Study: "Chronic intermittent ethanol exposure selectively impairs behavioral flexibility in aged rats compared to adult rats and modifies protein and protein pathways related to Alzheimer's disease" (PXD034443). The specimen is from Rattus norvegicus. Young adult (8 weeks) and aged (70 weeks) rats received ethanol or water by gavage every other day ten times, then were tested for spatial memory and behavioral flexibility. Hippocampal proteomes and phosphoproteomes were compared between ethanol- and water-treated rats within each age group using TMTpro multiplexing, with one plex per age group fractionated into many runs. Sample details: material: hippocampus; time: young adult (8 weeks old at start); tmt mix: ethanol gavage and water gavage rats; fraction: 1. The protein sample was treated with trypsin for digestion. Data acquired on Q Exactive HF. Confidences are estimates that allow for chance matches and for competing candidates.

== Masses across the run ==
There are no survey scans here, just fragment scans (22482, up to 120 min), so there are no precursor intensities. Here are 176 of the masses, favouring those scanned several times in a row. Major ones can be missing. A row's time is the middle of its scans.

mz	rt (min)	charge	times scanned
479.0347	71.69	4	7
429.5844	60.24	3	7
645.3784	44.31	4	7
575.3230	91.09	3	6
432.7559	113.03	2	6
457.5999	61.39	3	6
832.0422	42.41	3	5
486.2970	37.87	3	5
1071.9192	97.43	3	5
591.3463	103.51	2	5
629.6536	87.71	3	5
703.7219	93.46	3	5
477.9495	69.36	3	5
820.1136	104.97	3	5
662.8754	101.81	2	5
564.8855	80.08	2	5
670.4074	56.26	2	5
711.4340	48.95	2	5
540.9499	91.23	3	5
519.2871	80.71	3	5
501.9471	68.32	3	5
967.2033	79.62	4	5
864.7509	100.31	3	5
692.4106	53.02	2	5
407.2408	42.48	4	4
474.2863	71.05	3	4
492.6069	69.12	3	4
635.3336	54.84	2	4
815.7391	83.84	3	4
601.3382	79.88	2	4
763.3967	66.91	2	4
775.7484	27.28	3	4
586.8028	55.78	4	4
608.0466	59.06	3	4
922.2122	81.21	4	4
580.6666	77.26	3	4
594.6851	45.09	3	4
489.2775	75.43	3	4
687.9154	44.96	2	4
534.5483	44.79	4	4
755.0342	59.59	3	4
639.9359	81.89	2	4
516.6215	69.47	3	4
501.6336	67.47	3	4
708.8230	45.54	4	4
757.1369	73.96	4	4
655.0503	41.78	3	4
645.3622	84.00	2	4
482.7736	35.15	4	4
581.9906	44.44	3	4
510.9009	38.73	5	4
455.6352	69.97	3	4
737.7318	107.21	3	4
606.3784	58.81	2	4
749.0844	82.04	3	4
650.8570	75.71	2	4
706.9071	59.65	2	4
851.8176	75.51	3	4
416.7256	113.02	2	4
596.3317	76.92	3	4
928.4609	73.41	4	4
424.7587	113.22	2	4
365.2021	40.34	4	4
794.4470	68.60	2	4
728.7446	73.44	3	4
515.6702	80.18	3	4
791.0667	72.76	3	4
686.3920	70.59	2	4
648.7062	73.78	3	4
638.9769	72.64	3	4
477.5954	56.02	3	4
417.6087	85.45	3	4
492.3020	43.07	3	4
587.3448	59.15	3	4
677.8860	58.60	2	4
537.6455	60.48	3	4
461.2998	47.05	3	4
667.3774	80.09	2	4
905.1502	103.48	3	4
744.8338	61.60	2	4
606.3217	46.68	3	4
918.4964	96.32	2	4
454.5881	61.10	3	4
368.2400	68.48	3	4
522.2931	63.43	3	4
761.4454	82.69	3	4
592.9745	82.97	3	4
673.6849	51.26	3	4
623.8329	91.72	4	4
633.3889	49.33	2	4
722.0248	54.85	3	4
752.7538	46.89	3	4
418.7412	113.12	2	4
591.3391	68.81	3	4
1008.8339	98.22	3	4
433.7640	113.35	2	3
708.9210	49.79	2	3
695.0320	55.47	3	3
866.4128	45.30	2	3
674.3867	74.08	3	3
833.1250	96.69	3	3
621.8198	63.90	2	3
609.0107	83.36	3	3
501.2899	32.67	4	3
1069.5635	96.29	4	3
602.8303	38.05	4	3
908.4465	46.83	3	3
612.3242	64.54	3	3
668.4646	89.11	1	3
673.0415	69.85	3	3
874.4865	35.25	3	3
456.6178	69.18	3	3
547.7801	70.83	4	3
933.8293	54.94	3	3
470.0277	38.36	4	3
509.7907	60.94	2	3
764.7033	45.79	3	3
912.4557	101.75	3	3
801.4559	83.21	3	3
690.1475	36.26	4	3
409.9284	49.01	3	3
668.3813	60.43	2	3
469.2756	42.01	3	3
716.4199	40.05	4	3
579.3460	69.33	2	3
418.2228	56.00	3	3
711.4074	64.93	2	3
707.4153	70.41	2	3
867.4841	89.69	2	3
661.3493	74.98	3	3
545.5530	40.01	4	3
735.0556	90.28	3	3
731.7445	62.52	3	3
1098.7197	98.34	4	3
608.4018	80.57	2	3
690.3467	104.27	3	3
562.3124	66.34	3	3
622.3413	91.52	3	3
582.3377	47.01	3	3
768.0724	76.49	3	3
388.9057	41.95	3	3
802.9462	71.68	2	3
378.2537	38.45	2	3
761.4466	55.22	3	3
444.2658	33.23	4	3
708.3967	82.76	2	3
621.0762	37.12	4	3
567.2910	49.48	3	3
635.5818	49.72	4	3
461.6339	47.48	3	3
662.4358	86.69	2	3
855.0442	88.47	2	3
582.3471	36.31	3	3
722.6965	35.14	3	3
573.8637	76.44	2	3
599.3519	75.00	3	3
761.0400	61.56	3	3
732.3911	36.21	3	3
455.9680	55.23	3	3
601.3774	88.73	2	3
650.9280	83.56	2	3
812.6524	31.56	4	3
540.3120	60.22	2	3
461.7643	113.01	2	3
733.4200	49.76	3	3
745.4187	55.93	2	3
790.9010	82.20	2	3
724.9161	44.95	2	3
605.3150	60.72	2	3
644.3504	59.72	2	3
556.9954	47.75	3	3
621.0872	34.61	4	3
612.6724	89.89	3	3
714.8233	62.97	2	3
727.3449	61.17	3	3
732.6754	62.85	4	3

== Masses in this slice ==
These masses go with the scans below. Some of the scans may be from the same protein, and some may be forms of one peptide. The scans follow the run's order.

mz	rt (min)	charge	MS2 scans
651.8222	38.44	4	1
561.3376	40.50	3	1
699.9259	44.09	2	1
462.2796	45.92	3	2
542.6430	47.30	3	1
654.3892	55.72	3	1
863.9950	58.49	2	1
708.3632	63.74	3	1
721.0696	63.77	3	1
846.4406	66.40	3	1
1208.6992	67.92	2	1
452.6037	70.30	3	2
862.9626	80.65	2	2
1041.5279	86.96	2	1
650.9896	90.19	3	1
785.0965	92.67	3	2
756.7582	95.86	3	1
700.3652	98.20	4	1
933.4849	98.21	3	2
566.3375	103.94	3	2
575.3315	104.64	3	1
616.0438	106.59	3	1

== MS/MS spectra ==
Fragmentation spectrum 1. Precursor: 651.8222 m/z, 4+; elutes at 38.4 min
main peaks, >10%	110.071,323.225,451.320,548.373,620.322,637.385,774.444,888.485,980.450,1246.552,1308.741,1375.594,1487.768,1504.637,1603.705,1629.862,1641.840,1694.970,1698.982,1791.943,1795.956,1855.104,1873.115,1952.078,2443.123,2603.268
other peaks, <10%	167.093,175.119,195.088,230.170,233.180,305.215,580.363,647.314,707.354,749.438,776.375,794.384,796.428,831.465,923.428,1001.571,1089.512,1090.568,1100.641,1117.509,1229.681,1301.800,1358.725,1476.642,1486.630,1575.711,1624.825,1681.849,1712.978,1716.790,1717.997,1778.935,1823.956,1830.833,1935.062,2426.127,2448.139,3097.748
Peak labels: y1 451.320, y2 580.363, y3 637.385, y4 774.444, y5 831.465, y6 888.485, y7 1001.571, y8 1100.641, y9 1229.681, y10 1358.725, y11 1487.768, y12 1624.825, y13 1681.849, b3 620.322, b4 707.354, b5 794.384, b6 923.428, b7 980.450, b8 1117.509, b9 1246.552, b10 1375.594, b11 1504.637, b12 1603.705, b13 1716.790, b15 1830.833, b5-H2O 776.375, b11-H2O 1486.630, a8 1089.512, a11 1476.642, a12 1575.711, parent-H2O 4+ 647.314, internal-GH-CO 167.093, internal-GH 195.088, imm(H) 110.071, tag ion 305.215
Candidate: [TMTpro]-AEDSSEGHEEEVLGGHGEK[TMTpro] [99%]

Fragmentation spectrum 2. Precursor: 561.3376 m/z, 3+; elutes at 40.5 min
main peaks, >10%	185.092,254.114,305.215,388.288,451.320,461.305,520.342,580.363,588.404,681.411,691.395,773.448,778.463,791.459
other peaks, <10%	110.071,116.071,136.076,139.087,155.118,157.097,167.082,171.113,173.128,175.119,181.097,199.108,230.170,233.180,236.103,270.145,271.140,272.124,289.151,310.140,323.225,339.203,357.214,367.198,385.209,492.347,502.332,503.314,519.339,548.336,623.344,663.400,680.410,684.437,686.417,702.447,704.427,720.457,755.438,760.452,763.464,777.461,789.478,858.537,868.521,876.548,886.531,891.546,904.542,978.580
Peak labels: y1 451.320, y2 580.363, y3 681.411, y4 778.463, y5 891.546, y6 978.580, b2 520.342, b4 704.427, b5 791.459, b6 904.542, y3-H2O 663.400, y4-H2O 760.452, y9-NH3 2+ 789.478, b2-H2O 502.332, b2-NH3 503.314, b4-H2O 686.417, b5-H2O 773.448, b6-H2O 886.531, a2 492.347, a5 763.464, a6 876.548, internal-PS-CO 157.097, internal-PS-H2O 167.082, internal-PT-CO 171.113, internal-PT-H2O 181.097, internal-PS 185.092, internal-PT 199.108, internal-PSS-H2O 254.114, internal-PSS 272.124, internal-PSSL 385.209, tag ion 305.215
Candidate: SK[TMTpro]PSSLPTEK[TMTpro] [99%]

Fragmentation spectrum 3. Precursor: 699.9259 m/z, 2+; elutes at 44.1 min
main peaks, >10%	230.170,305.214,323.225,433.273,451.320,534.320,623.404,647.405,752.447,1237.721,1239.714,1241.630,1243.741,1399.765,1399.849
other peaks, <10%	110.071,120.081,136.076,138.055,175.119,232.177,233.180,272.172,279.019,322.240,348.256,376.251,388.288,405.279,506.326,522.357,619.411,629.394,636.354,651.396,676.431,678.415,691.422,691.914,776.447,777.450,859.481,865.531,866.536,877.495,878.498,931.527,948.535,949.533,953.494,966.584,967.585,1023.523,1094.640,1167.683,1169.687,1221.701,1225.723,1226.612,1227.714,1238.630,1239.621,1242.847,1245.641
Peak labels: y1 451.320, y2 522.357, y3 623.404, y4 752.447, y5 865.531, y6 966.584, b1 433.273, b2 534.320, b3 647.405, b4 776.447, b5 877.495, b6 948.535, b3-H2O 629.394, b5-H2O 859.481, a1 405.279, a2 506.326, a3 619.411, tag ion 305.214
Candidate: [TMTpro]-QTIETAK[TMTpro] [99%]

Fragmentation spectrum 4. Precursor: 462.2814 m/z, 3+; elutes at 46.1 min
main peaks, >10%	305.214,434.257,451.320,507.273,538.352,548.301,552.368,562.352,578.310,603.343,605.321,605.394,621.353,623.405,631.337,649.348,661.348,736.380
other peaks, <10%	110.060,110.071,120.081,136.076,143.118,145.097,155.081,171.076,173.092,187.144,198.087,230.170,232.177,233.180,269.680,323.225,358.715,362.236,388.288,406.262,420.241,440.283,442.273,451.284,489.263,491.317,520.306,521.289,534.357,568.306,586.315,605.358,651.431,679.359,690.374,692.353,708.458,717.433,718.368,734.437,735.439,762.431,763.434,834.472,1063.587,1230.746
Peak labels: y1 451.320, y2 552.368, y3 623.405, b1 434.257, b2 548.301, b3 649.348, b4 762.431, y2-H2O 534.357, y3-H2O 605.394, b3-H2O 631.337, a1 406.262, a2 520.306, a3 621.353, a4 734.437, internal-AT-CO 145.097, internal-AT-H2O 155.081, internal-AT 173.092, tag ion 305.214
Candidate: [TMTpro]-ENTLATK[TMTpro] [85%]; alternatively [TMTpro]-ENTIATK[TMTpro] [15%]
I/L variants: identical fragment masses.

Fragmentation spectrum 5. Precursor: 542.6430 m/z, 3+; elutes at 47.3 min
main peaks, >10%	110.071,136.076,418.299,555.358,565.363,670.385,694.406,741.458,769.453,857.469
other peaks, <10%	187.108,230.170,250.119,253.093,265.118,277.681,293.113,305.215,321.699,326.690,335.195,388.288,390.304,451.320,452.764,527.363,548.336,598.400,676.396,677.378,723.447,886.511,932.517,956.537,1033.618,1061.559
Peak labels: y1 451.320, y2 565.363, y3 694.406, y4 857.469, y5 956.537, b1 418.299, b2 555.358, b3 670.385, b4 769.453, b5 932.517, b6 1061.559, y2-NH3 548.336, y3-H2O 676.396, y3-NH3 677.378, b3-H2O 2+ 326.690, a1 390.304, a2 527.363, a4 741.458, internal-HD 253.093, internal-YE-CO 265.118, internal-YE 293.113, imm(H) 110.071, imm(Y) 136.076, tag ion 305.215
Candidate: [TMTpro]-LHDVYENK[TMTpro] [99%]

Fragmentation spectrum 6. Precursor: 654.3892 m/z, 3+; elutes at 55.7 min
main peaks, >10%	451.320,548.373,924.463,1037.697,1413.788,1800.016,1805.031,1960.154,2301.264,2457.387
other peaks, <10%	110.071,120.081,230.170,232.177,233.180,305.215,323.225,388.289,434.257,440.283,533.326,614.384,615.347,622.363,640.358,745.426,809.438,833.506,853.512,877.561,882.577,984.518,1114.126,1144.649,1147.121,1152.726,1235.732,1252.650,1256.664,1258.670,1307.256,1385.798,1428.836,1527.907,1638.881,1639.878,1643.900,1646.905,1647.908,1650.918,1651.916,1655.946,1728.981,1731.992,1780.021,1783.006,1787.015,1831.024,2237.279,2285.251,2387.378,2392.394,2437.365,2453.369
Peak labels: y1 451.320, y2 548.373, y4 1037.697, y5 1152.726, y7 1428.836, y8 1527.907, b1 434.257, b2 533.326, b4 809.438, b5 924.463, b7 1413.788, a7 1385.798, imm(F) 120.081, tag ion 305.215
Candidate: [TMTpro]-EVFEN[Deamidated]GK[TMTpro]PK[TMTpro] [99%]

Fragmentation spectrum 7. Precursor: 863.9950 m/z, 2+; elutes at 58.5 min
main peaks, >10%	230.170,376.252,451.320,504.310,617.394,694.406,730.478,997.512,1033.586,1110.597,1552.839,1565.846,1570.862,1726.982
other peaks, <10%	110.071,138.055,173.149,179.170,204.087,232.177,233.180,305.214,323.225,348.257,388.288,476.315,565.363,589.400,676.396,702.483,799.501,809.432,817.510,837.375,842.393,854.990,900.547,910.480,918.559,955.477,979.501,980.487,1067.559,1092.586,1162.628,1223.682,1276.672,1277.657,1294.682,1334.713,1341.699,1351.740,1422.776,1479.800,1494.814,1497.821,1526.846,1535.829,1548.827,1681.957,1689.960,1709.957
Peak labels: y1 451.320, y2 565.363, y3 694.406, y4 809.432, y5 910.480, y6 997.512, y7 1110.597, y8 1223.682, y9 1351.740, b1 376.252, b2 504.310, b3 617.394, b4 730.478, b5 817.510, b6 918.559, b7 1033.586, b8 1162.628, b9 1276.672, y3-H2O 676.396, y6-H2O 979.501, y6-NH3 980.487, y7-H2O 1092.586, y9-NH3 1334.713, b5-H2O 799.501, b6-H2O 900.547, a1 348.257, a2 476.315, a3 589.400, a4 702.483, parent-H2O 2+ 854.990, parent 1726.982, tag ion 305.214
Candidate: [TMTpro]-AQIISTDENK[TMTpro] [99%]

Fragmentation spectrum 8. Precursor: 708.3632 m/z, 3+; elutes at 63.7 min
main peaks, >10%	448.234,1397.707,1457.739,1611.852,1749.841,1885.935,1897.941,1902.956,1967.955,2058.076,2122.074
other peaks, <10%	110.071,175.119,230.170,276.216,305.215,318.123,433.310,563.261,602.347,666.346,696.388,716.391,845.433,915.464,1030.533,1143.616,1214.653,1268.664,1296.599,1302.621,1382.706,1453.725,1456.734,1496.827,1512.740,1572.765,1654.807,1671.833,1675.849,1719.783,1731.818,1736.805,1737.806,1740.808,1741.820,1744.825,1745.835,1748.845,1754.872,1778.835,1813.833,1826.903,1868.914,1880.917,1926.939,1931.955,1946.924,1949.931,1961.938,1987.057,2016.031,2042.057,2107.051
Peak labels: none
Candidate: no reliable match

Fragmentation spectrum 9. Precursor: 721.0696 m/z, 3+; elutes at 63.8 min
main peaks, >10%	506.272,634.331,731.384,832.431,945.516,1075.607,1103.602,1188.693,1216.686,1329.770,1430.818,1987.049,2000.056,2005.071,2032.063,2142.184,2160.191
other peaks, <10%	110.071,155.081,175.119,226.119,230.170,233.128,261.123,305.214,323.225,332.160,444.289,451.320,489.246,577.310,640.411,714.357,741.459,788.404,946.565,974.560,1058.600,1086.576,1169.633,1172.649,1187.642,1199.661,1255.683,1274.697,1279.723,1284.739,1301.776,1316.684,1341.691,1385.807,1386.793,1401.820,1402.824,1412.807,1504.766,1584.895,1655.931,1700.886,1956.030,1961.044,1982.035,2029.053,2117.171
Peak labels: y1 175.119, y4 506.272, y5 577.310, y6 634.331, y7 731.384, y8 832.431, y9 945.516, y10 1058.600, y11 1187.642, y12 1316.684, y14 1504.766, y16 1700.886, b6 974.560, b7 1103.602, b8 1216.686, b9 1329.770, b10 1430.818, b12 1584.895, b13 1655.931, y4-NH3 489.246, y7-NH3 714.357, y11-H2O 1169.633, b3-NH3 640.411, b4-NH3 741.459, b7-NH3 1086.576, b8-NH3 1199.661, b10-H2O 1412.807, a6 946.565, a7 1075.607, a8 1188.693, a9 1301.776, a10 1402.824, internal-PG 155.081, internal-PGA 226.119, internal-PY-CO 233.128, internal-PY 261.123, internal-APY 332.160, tag ion 305.214
Candidate: [TMTpro]-RPVTSEELLTPGAPYAR [99%]

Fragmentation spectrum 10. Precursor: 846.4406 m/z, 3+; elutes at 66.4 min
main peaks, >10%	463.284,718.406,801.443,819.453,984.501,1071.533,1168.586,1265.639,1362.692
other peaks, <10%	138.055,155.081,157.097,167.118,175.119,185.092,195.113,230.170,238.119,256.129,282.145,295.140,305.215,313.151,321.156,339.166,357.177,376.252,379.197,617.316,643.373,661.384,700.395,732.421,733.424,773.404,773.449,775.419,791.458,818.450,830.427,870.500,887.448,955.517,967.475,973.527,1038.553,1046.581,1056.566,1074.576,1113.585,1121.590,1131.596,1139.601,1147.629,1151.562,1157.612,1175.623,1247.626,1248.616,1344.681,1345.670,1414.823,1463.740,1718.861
Peak labels: y1 175.119, y6 617.316, y8 773.404, y9 830.427, y10 887.448, y11 984.501, y12 1071.533, y13 1168.586, y14 1265.639, y15 1362.692, y16 1463.740, y19 1718.861, b1 376.252, b2 463.284, b4 661.384, b5 718.406, b6 819.453, b8 973.527, b9 1074.576, b10 1175.623, y11-NH3 967.475, y13-NH3 1151.562, y14-H2O 1247.626, y14-NH3 1248.616, y15-H2O 1344.681, y15-NH3 1345.670, b4-H2O 643.373, b5-H2O 700.395, b6-H2O 801.443, b8-H2O 955.517, b9-H2O 1056.566, b10-H2O 1157.612, a6 791.458, a9 1046.581, a10 1147.629, internal-PG 155.081, internal-GV 157.097, internal-PP-CO 167.118, internal-SP 185.092, internal-PP 195.113, internal-PTG-H2O 238.119, internal-PTG 256.129, internal-PPS 282.145, internal-GTPG 313.151, internal-PSPG 339.166, internal-PTGT 357.177, internal-PPPS 379.197, tag ion 305.215
Candidate: [TMTpro]-ASPTGTPGTTPPPSPGGGVGGAAWR [99%]

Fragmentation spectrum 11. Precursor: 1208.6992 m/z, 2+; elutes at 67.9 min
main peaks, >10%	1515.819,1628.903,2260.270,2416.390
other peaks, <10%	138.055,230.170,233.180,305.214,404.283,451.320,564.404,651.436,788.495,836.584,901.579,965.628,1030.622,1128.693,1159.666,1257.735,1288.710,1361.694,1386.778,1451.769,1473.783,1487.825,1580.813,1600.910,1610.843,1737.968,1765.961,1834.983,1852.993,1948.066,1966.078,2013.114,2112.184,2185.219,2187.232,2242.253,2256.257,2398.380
Peak labels: y1 451.320, y2 564.404, y3 651.436, y4 788.495, y5 901.579, y6 1030.622, y7 1159.666, y8 1288.710, y9 1451.769, y10 1580.813, y11 2013.114, b1 404.283, b2 836.584, b3 965.628, b4 1128.693, b5 1257.735, b6 1386.778, b7 1515.819, b8 1628.903, b9 1765.961, b10 1852.993, b11 1966.078, b10-H2O 1834.983, b11-H2O 1948.066, a7 1487.825, a8 1600.910, a9 1737.968, parent 2416.390, tag ion 305.214
Candidate: [TMTpro]-VK[TMTpro]EYEEEIHSLK[TMTpro] [99%]

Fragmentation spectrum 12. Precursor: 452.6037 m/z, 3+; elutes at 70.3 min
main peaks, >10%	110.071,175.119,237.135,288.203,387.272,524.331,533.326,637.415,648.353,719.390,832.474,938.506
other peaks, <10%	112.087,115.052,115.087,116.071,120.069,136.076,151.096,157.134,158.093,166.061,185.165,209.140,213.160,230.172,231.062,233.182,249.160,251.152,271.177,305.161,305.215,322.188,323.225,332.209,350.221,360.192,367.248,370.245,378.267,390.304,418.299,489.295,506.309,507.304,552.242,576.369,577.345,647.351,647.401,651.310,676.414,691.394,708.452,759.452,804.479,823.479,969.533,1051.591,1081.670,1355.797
Peak labels: y1 175.119, y2 288.203, y3 387.272, y4 524.331, y5 637.415, y6 708.452, y7 823.479, y8 938.506, b1 418.299, b2 533.326, b3 648.353, b4 719.390, b5 832.474, b6 969.533, y1-NH3 158.093, y2-NH3 271.177, y3-NH3 370.245, y4-NH3 507.304, a1 390.304, a4 691.394, a5 804.479, parent 1355.797, internal-VL-CO 185.165, internal-HV-CO 209.140, internal-VL 213.160, internal-DD 231.062, internal-HV 237.135, internal-IH 251.152, internal-AIH 322.188, internal-IHV 350.221, imm(H) 110.071, imm(R-NH3) 112.087, tag ion 305.215
Candidate: [TMTpro]-LDDAIHVLR [99%]

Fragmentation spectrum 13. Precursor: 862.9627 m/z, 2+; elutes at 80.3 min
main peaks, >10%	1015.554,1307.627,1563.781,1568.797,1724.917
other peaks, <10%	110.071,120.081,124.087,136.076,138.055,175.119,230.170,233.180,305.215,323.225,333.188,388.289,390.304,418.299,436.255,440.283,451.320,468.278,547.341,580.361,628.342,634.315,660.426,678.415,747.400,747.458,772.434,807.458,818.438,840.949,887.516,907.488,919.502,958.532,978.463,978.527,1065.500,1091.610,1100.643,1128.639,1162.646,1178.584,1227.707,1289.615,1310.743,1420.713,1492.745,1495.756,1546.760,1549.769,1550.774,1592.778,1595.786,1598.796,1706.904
Peak labels: y1 175.119, y3 333.188, y6 634.315, y7 747.400, y8 818.438, y9 978.463, y10 1065.500, y11 1178.584, y12 1307.627, b1 418.299, b2 547.341, b3 660.426, b4 747.458, b5 907.488, b6 978.527, b7 1091.610, b8 1162.646, y12-H2O 1289.615, a1 390.304, parent 1724.917, tag ion 305.215
Candidate: [TMTpro]-IEISC[Carbamidomethyl]ALATEASR [99%]

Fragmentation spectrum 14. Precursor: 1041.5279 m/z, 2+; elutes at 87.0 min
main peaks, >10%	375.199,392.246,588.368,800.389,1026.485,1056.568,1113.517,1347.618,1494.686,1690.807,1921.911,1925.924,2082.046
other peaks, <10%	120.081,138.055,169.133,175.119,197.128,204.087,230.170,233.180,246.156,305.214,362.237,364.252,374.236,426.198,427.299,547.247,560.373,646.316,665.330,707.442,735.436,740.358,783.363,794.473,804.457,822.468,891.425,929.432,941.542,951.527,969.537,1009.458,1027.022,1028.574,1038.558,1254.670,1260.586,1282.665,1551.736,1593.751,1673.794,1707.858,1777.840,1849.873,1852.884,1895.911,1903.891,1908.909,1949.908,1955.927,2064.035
Peak labels: y1 175.119, y2 246.156, y3 375.199, y5 547.247, y6 646.316, y8 800.389, y9 929.432, y10 1026.485, y11 1113.517, y12 1260.586, y13 1347.618, y14 1494.686, y15 1593.751, y16 1690.807, b1 392.246, b3 588.368, b4 735.436, b5 822.468, b6 969.537, b7 1056.568, b9 1282.665, b14 1707.858, y8-NH3 783.363, y10-NH3 1009.458, y16-NH3 1673.794, b5-H2O 804.457, b6-H2O 951.527, b7-H2O 1038.558, a1 364.252, a3 560.373, a4 707.442, a5 794.473, a6 941.542, a7 1028.574, a9 1254.670, parent 2082.046, internal-PV-CO 169.133, internal-PV 197.128, internal-PGVGD 426.198, internal-PVFSFS 665.330, imm(F) 120.081, tag ion 305.214
Candidate: [TMTpro]-SPVFSFSPEPGVGDEAR [99%]

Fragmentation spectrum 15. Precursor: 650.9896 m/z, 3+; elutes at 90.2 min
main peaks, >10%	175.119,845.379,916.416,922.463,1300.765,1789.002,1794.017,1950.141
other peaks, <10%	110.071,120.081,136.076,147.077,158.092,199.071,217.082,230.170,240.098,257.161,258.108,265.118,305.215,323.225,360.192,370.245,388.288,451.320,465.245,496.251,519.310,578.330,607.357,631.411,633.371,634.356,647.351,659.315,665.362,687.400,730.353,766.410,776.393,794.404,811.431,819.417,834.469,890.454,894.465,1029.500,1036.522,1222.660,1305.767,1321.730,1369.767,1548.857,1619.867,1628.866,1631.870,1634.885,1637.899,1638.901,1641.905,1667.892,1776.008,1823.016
Peak labels: y1 175.119, y4 496.251, y5 659.315, y6 730.353, y7 845.379, y8 916.416, y9 1029.500, b1 465.245, b2 578.330, b3 665.362, b4 794.404, b5 922.463, y1-NH3 158.092, b3-H2O 647.351, b4-H2O 776.393, a4 766.410, a5 894.465, internal-ADA 258.108, imm(F) 120.081, imm(Y) 136.076, tag ion 305.215
Candidate: [TMTpro]-C[Carbamidomethyl]LSEQIADAYSSFR [99%]

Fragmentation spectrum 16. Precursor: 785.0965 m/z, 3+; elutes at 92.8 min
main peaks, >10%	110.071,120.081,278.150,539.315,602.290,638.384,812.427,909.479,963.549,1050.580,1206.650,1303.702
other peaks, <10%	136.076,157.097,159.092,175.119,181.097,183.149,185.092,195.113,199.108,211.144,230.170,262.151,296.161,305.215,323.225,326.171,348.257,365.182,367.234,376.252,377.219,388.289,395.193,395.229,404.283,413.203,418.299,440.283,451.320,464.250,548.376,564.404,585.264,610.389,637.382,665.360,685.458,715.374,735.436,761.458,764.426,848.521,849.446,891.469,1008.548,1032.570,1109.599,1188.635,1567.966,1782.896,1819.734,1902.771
Peak labels: y1 175.119, y2 262.151, y5 602.290, y6 715.374, y7 812.427, y8 909.479, y9 1008.548, y10 1109.599, y11 1206.650, y12 1303.702, b1 376.252, b2 539.315, b3 638.384, b4 735.436, b5 848.521, b6 963.549, b7 1050.580, y5-NH3 585.264, y8-H2O 891.469, y11-H2O 1188.635, y16-H2O 2+ 849.446, b7-H2O 1032.570, a1 348.257, a3 610.389, internal-SP-CO 157.097, internal-PT-H2O 181.097, internal-PL-CO 183.149, internal-SP 185.092, internal-PP 195.113, internal-PT 199.108, internal-PL 211.144, internal-PPT-H2O 278.150, internal-PPT 296.161, internal-PLD 326.171, internal-PPTV 395.229, internal-PLDS 413.203, imm(Y) 136.076, tag ion 305.215
Candidate: [TMTpro]-AYVPLDSPPTVPPLPNESR [99%]

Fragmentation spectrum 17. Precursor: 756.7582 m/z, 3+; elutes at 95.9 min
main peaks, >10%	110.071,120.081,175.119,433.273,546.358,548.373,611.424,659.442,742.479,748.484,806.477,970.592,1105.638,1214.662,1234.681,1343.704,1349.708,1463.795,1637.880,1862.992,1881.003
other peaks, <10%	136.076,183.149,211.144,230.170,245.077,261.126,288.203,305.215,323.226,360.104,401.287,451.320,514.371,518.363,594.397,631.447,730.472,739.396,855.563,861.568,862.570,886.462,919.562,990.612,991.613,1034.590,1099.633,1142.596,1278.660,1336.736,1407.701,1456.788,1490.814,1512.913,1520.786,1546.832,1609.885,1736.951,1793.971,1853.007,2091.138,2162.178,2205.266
Peak labels: y1 175.119, y2 288.203, y3 401.287, y4 514.371, y5 611.424, y6 748.484, y7 861.568, y8 990.612, y9 1105.638, y10 1234.681, y11 1349.708, b1 433.273, b2 546.358, b3 659.442, b4 806.477, b5 919.562, b6 1034.590, b8 1278.660, b9 1407.701, b10 1520.786, y5-NH3 594.397, b4-CH4SO 742.479, b5-CH4SO 855.563, b6-CH4SO 970.592, b7-CH4SO 1099.633, b8-CH4SO 1214.662, b9-CH4SO 1343.704, b10-CH4SO 1456.788, a2 518.363, a3 631.447, internal-PL-CO 183.149, internal-PL 211.144, internal-DE 245.077, internal-LM[Oxidation] 261.126, internal-DED 360.104, imm(H) 110.071, tag ion 305.215
Candidate: [TMTpro]-QLLM[Oxidation]LDEDEIHPLLIR [99%]

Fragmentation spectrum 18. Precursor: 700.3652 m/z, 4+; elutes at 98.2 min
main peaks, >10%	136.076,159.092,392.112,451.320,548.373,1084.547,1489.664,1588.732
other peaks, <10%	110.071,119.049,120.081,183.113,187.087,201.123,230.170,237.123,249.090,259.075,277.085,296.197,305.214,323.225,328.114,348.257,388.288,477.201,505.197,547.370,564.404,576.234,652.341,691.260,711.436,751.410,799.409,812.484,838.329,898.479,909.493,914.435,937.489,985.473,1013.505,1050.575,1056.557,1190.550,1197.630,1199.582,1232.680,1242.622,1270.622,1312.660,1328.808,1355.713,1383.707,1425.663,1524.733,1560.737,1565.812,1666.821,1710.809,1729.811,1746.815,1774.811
Peak labels: y1 451.320, y2 548.373, y3 711.436, y4 812.484, b2 277.085, b3 392.112, b4 505.197, b5 576.234, b6 691.260, b7 838.329, b10 1190.550, b13 1489.664, b14 1588.732, b15 1774.811, b2-H2O 259.075, b3-CH4SO 328.114, b13-CH4SO 1425.663, b14-CH4SO 1524.733, b15-CH4SO 1710.809, b17-NH3 2+ 985.473, a2 249.090, a4 477.201, a14 1560.737, a15 1746.815, internal-VT-H2O 183.113, internal-VT 201.123, internal-PVRPSD 652.341, imm(F) 120.081, imm(Y) 136.076, imm(W) 159.092, tag ion 305.214
Candidate: M[Oxidation]EDIADFPVRPSDVWIVTYPK[TMTpro] [99%]

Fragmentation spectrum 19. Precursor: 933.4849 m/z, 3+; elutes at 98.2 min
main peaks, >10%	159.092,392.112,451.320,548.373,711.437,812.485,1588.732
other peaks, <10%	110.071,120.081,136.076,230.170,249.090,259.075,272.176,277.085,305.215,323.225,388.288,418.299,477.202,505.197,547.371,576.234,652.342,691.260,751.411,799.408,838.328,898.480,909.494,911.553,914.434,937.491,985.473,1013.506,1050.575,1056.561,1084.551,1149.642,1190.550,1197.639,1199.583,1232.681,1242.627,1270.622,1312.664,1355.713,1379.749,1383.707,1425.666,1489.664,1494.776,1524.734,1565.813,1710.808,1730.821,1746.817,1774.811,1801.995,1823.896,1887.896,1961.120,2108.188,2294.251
Same neutral mass as scan 18, in a different charge state and at about the same time. Shared peaks include that scan's b10, b13, b14, b15, y1, y2, y3 and y4.
Peak labels: y1 451.320, y2 548.373, y3 711.437, y4 812.485, y5 911.553, y14 1961.120, y15 2108.188, y17 2294.251, b2 277.085, b3 392.112, b4 505.197, b5 576.234, b6 691.260, b7 838.328, b10 1190.550, b13 1489.664, b14 1588.732, b15 1774.811, b16 1887.896, b2-H2O 259.075, b13-CH4SO 1425.666, b14-CH4SO 1524.734, b15-CH4SO 1710.808, b16-CH4SO 1823.896, b17-NH3 2+ 985.473, a2 249.090, a4 477.202, a15 1746.817, internal-PVRPSD 652.342, imm(F) 120.081, imm(Y) 136.076, imm(W) 159.092, tag ion 305.215
Candidate: M[Oxidation]EDIADFPVRPSDVWIVTYPK[TMTpro] [99%]

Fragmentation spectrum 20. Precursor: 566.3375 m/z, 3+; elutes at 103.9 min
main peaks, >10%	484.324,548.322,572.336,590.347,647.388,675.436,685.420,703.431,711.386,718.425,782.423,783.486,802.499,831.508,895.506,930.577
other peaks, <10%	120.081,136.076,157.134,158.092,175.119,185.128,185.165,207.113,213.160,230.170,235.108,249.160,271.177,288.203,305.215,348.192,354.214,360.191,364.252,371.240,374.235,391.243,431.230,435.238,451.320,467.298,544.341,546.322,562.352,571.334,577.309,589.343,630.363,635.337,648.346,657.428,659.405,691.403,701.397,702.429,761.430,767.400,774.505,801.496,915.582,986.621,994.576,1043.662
Peak labels: y1 175.119, y2 288.203, y3 435.238, y4 548.322, y5 711.386, y6 782.423, y7 895.506, y8 994.576, b3 590.347, b4 703.431, b5 802.499, b6 915.582, b7 986.621, y1-NH3 158.092, y2-NH3 271.177, y3-CH4SO 371.240, y4-CH4SO 484.324, y5-CH4SO 647.388, y6-CH4SO 718.425, y7-CH4SO 831.508, y8-CH4SO 930.577, y9-CH4SO 1043.662, b3-H2O 572.336, b4-H2O 685.420, a1 364.252, a3 562.352, a4 675.436, a5 774.505, internal-IA-CO 157.134, internal-IA 185.128, internal-LV-CO 185.165, internal-AY-CO 207.113, internal-LV 213.160, internal-AY 235.108, internal-IAY 348.192, imm(Y) 136.076, tag ion 305.215
Candidate: [TMTpro]-SPTLVIAYLM[Oxidation]LR [99%]

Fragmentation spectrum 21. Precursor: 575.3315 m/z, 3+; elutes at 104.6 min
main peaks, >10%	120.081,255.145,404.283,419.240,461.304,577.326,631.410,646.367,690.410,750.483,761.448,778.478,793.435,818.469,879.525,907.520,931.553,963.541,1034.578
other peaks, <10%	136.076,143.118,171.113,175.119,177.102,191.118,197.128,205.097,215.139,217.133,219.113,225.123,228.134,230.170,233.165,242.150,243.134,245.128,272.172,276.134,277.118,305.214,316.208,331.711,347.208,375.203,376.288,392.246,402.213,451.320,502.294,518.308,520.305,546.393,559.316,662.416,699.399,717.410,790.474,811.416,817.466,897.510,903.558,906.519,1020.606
Peak labels: y1 175.119, y2 272.172, y3 419.240, y4 518.308, y6 646.367, y7 793.435, y8 906.519, y9 963.541, y10 1034.578, b1 392.246, b2 520.305, b3 577.326, b4 690.410, b5 761.448, b6 818.469, b7 931.553, y2-NH3 255.145, y3-NH3 402.213, b2-H2O 502.294, b3-H2O 559.316, a4 662.416, a6 790.474, a7 903.558, internal-GL-CO 143.118, internal-GL 171.113, internal-FA-CO 191.118, internal-FP-CO 217.133, internal-FA 219.113, internal-AGV 228.134, internal-GLA 242.150, internal-FP 245.128, internal-FAG 276.134, internal-FAGV 375.203, imm(F) 120.081, tag ion 305.214
Candidate: [TMTpro]-SQGLAGLFAGVFPR [99%]

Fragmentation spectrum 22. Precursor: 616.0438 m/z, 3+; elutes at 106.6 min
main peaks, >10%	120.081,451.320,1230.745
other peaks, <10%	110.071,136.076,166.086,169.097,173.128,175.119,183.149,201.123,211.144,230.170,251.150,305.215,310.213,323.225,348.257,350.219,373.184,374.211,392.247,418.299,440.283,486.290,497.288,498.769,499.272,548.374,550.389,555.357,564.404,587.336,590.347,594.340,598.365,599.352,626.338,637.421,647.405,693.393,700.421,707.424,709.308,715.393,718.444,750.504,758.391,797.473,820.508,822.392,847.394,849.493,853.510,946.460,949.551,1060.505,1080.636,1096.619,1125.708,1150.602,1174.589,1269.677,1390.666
Peak labels: y1 451.320, y2 550.389, y3 637.421, y4 750.504, b2 251.150, b3 350.219, b4 497.288, b5 594.340, b6 707.424, b7 820.508, b8 949.551, b9 1096.619, y5-H2O 2+ 440.283, imm(H) 110.071, imm(F) 120.081, tag ion 305.215
Candidate: HLVFPLLEFLSVK[TMTpro] [99%]

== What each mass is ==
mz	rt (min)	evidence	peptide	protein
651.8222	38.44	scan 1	[TMTpro]-AEDSSEGHEEEVLGGHGEK[TMTpro]	Ptprn
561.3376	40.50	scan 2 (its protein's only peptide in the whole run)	SK[TMTpro]PSSLPTEK[TMTpro]	Fcho2 (rests on one peptide)
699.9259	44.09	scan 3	[TMTpro]-QTIETAK[TMTpro]	Ppp3cc
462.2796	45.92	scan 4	[TMTpro]-ENTLATK[TMTpro]	Syngap1 (or a close relative)
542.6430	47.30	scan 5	[TMTpro]-LHDVYENK[TMTpro]	Brsk1 (or a close relative)
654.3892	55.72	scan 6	[TMTpro]-EVFEN[Deamidated]GK[TMTpro]PK[TMTpro]	Ppp3cc
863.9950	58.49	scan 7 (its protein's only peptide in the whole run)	[TMTpro]-AQIISTDENK[TMTpro]	Tdrd7 (rests on one peptide)
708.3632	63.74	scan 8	unlabelled	-
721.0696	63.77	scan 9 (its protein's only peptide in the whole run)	[TMTpro]-RPVTSEELLTPGAPYAR	Deptor (rests on one peptide)
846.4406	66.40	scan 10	[TMTpro]-ASPTGTPGTTPPPSPGGGVGGAAWR	Brsk1
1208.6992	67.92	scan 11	[TMTpro]-VK[TMTpro]EYEEEIHSLK[TMTpro]	Syngap1
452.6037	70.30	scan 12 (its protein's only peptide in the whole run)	[TMTpro]-LDDAIHVLR	Tcf4 (or a close relative) (rests on one peptide)
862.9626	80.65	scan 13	[TMTpro]-IEISC[Carbamidomethyl]ALATEASR	Plekha6
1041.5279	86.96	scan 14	[TMTpro]-SPVFSFSPEPGVGDEAR	Brsk1
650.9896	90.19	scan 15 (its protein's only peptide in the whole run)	[TMTpro]-C[Carbamidomethyl]LSEQIADAYSSFR	Tor1aip1 (rests on one peptide)
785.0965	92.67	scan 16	[TMTpro]-AYVPLDSPPTVPPLPNESR	Plekha6
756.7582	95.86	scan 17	[TMTpro]-QLLM[Oxidation]LDEDEIHPLLIR	Syngap1
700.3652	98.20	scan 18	M[Oxidation]EDIADFPVRPSDVWIVTYPK[TMTpro]	Sult4a1
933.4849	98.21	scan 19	M[Oxidation]EDIADFPVRPSDVWIVTYPK[TMTpro]	Sult4a1
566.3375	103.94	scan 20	[TMTpro]-SPTLVIAYLM[Oxidation]LR	Dusp3
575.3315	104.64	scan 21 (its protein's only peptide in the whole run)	[TMTpro]-SQGLAGLFAGVFPR	Slc25a26 (rests on one peptide)
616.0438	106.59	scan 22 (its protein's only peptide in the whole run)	HLVFPLLEFLSVK[TMTpro]	Eif3e (rests on one peptide)

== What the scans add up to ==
- Scans 3 and 6: 2 peptides of Serine/threonine-protein phosphatase (Ppp3cc, E2CWF0). These scans cover residues 30-38 and 444-450 of its 515 residues.
- Scans 4, 11 and 17: 3 peptides of Ras/Rap GTPase-activating protein SynGAP (Syngap1, Q9QUH6). These scans cover residues 55-70, 486-492 and 1195-1206 of its 1308 residues. 1 of the peptides could also come from a close relative.
- Scans 5, 10 and 14: 3 peptides of Serine/threonine-protein kinase BRSK1 (Brsk1, B2DD29). These scans cover residues 96-103, 450-466 and 526-550 of its 778 residues. 1 of the peptides could also come from a close relative.
- Scans 13 and 16: 2 peptides of Pleckstrin homology domain containing A6 (Plekha6, A0A8I6AI30). These scans cover residues 808-826 and 1115-1127 of its 1171 residues.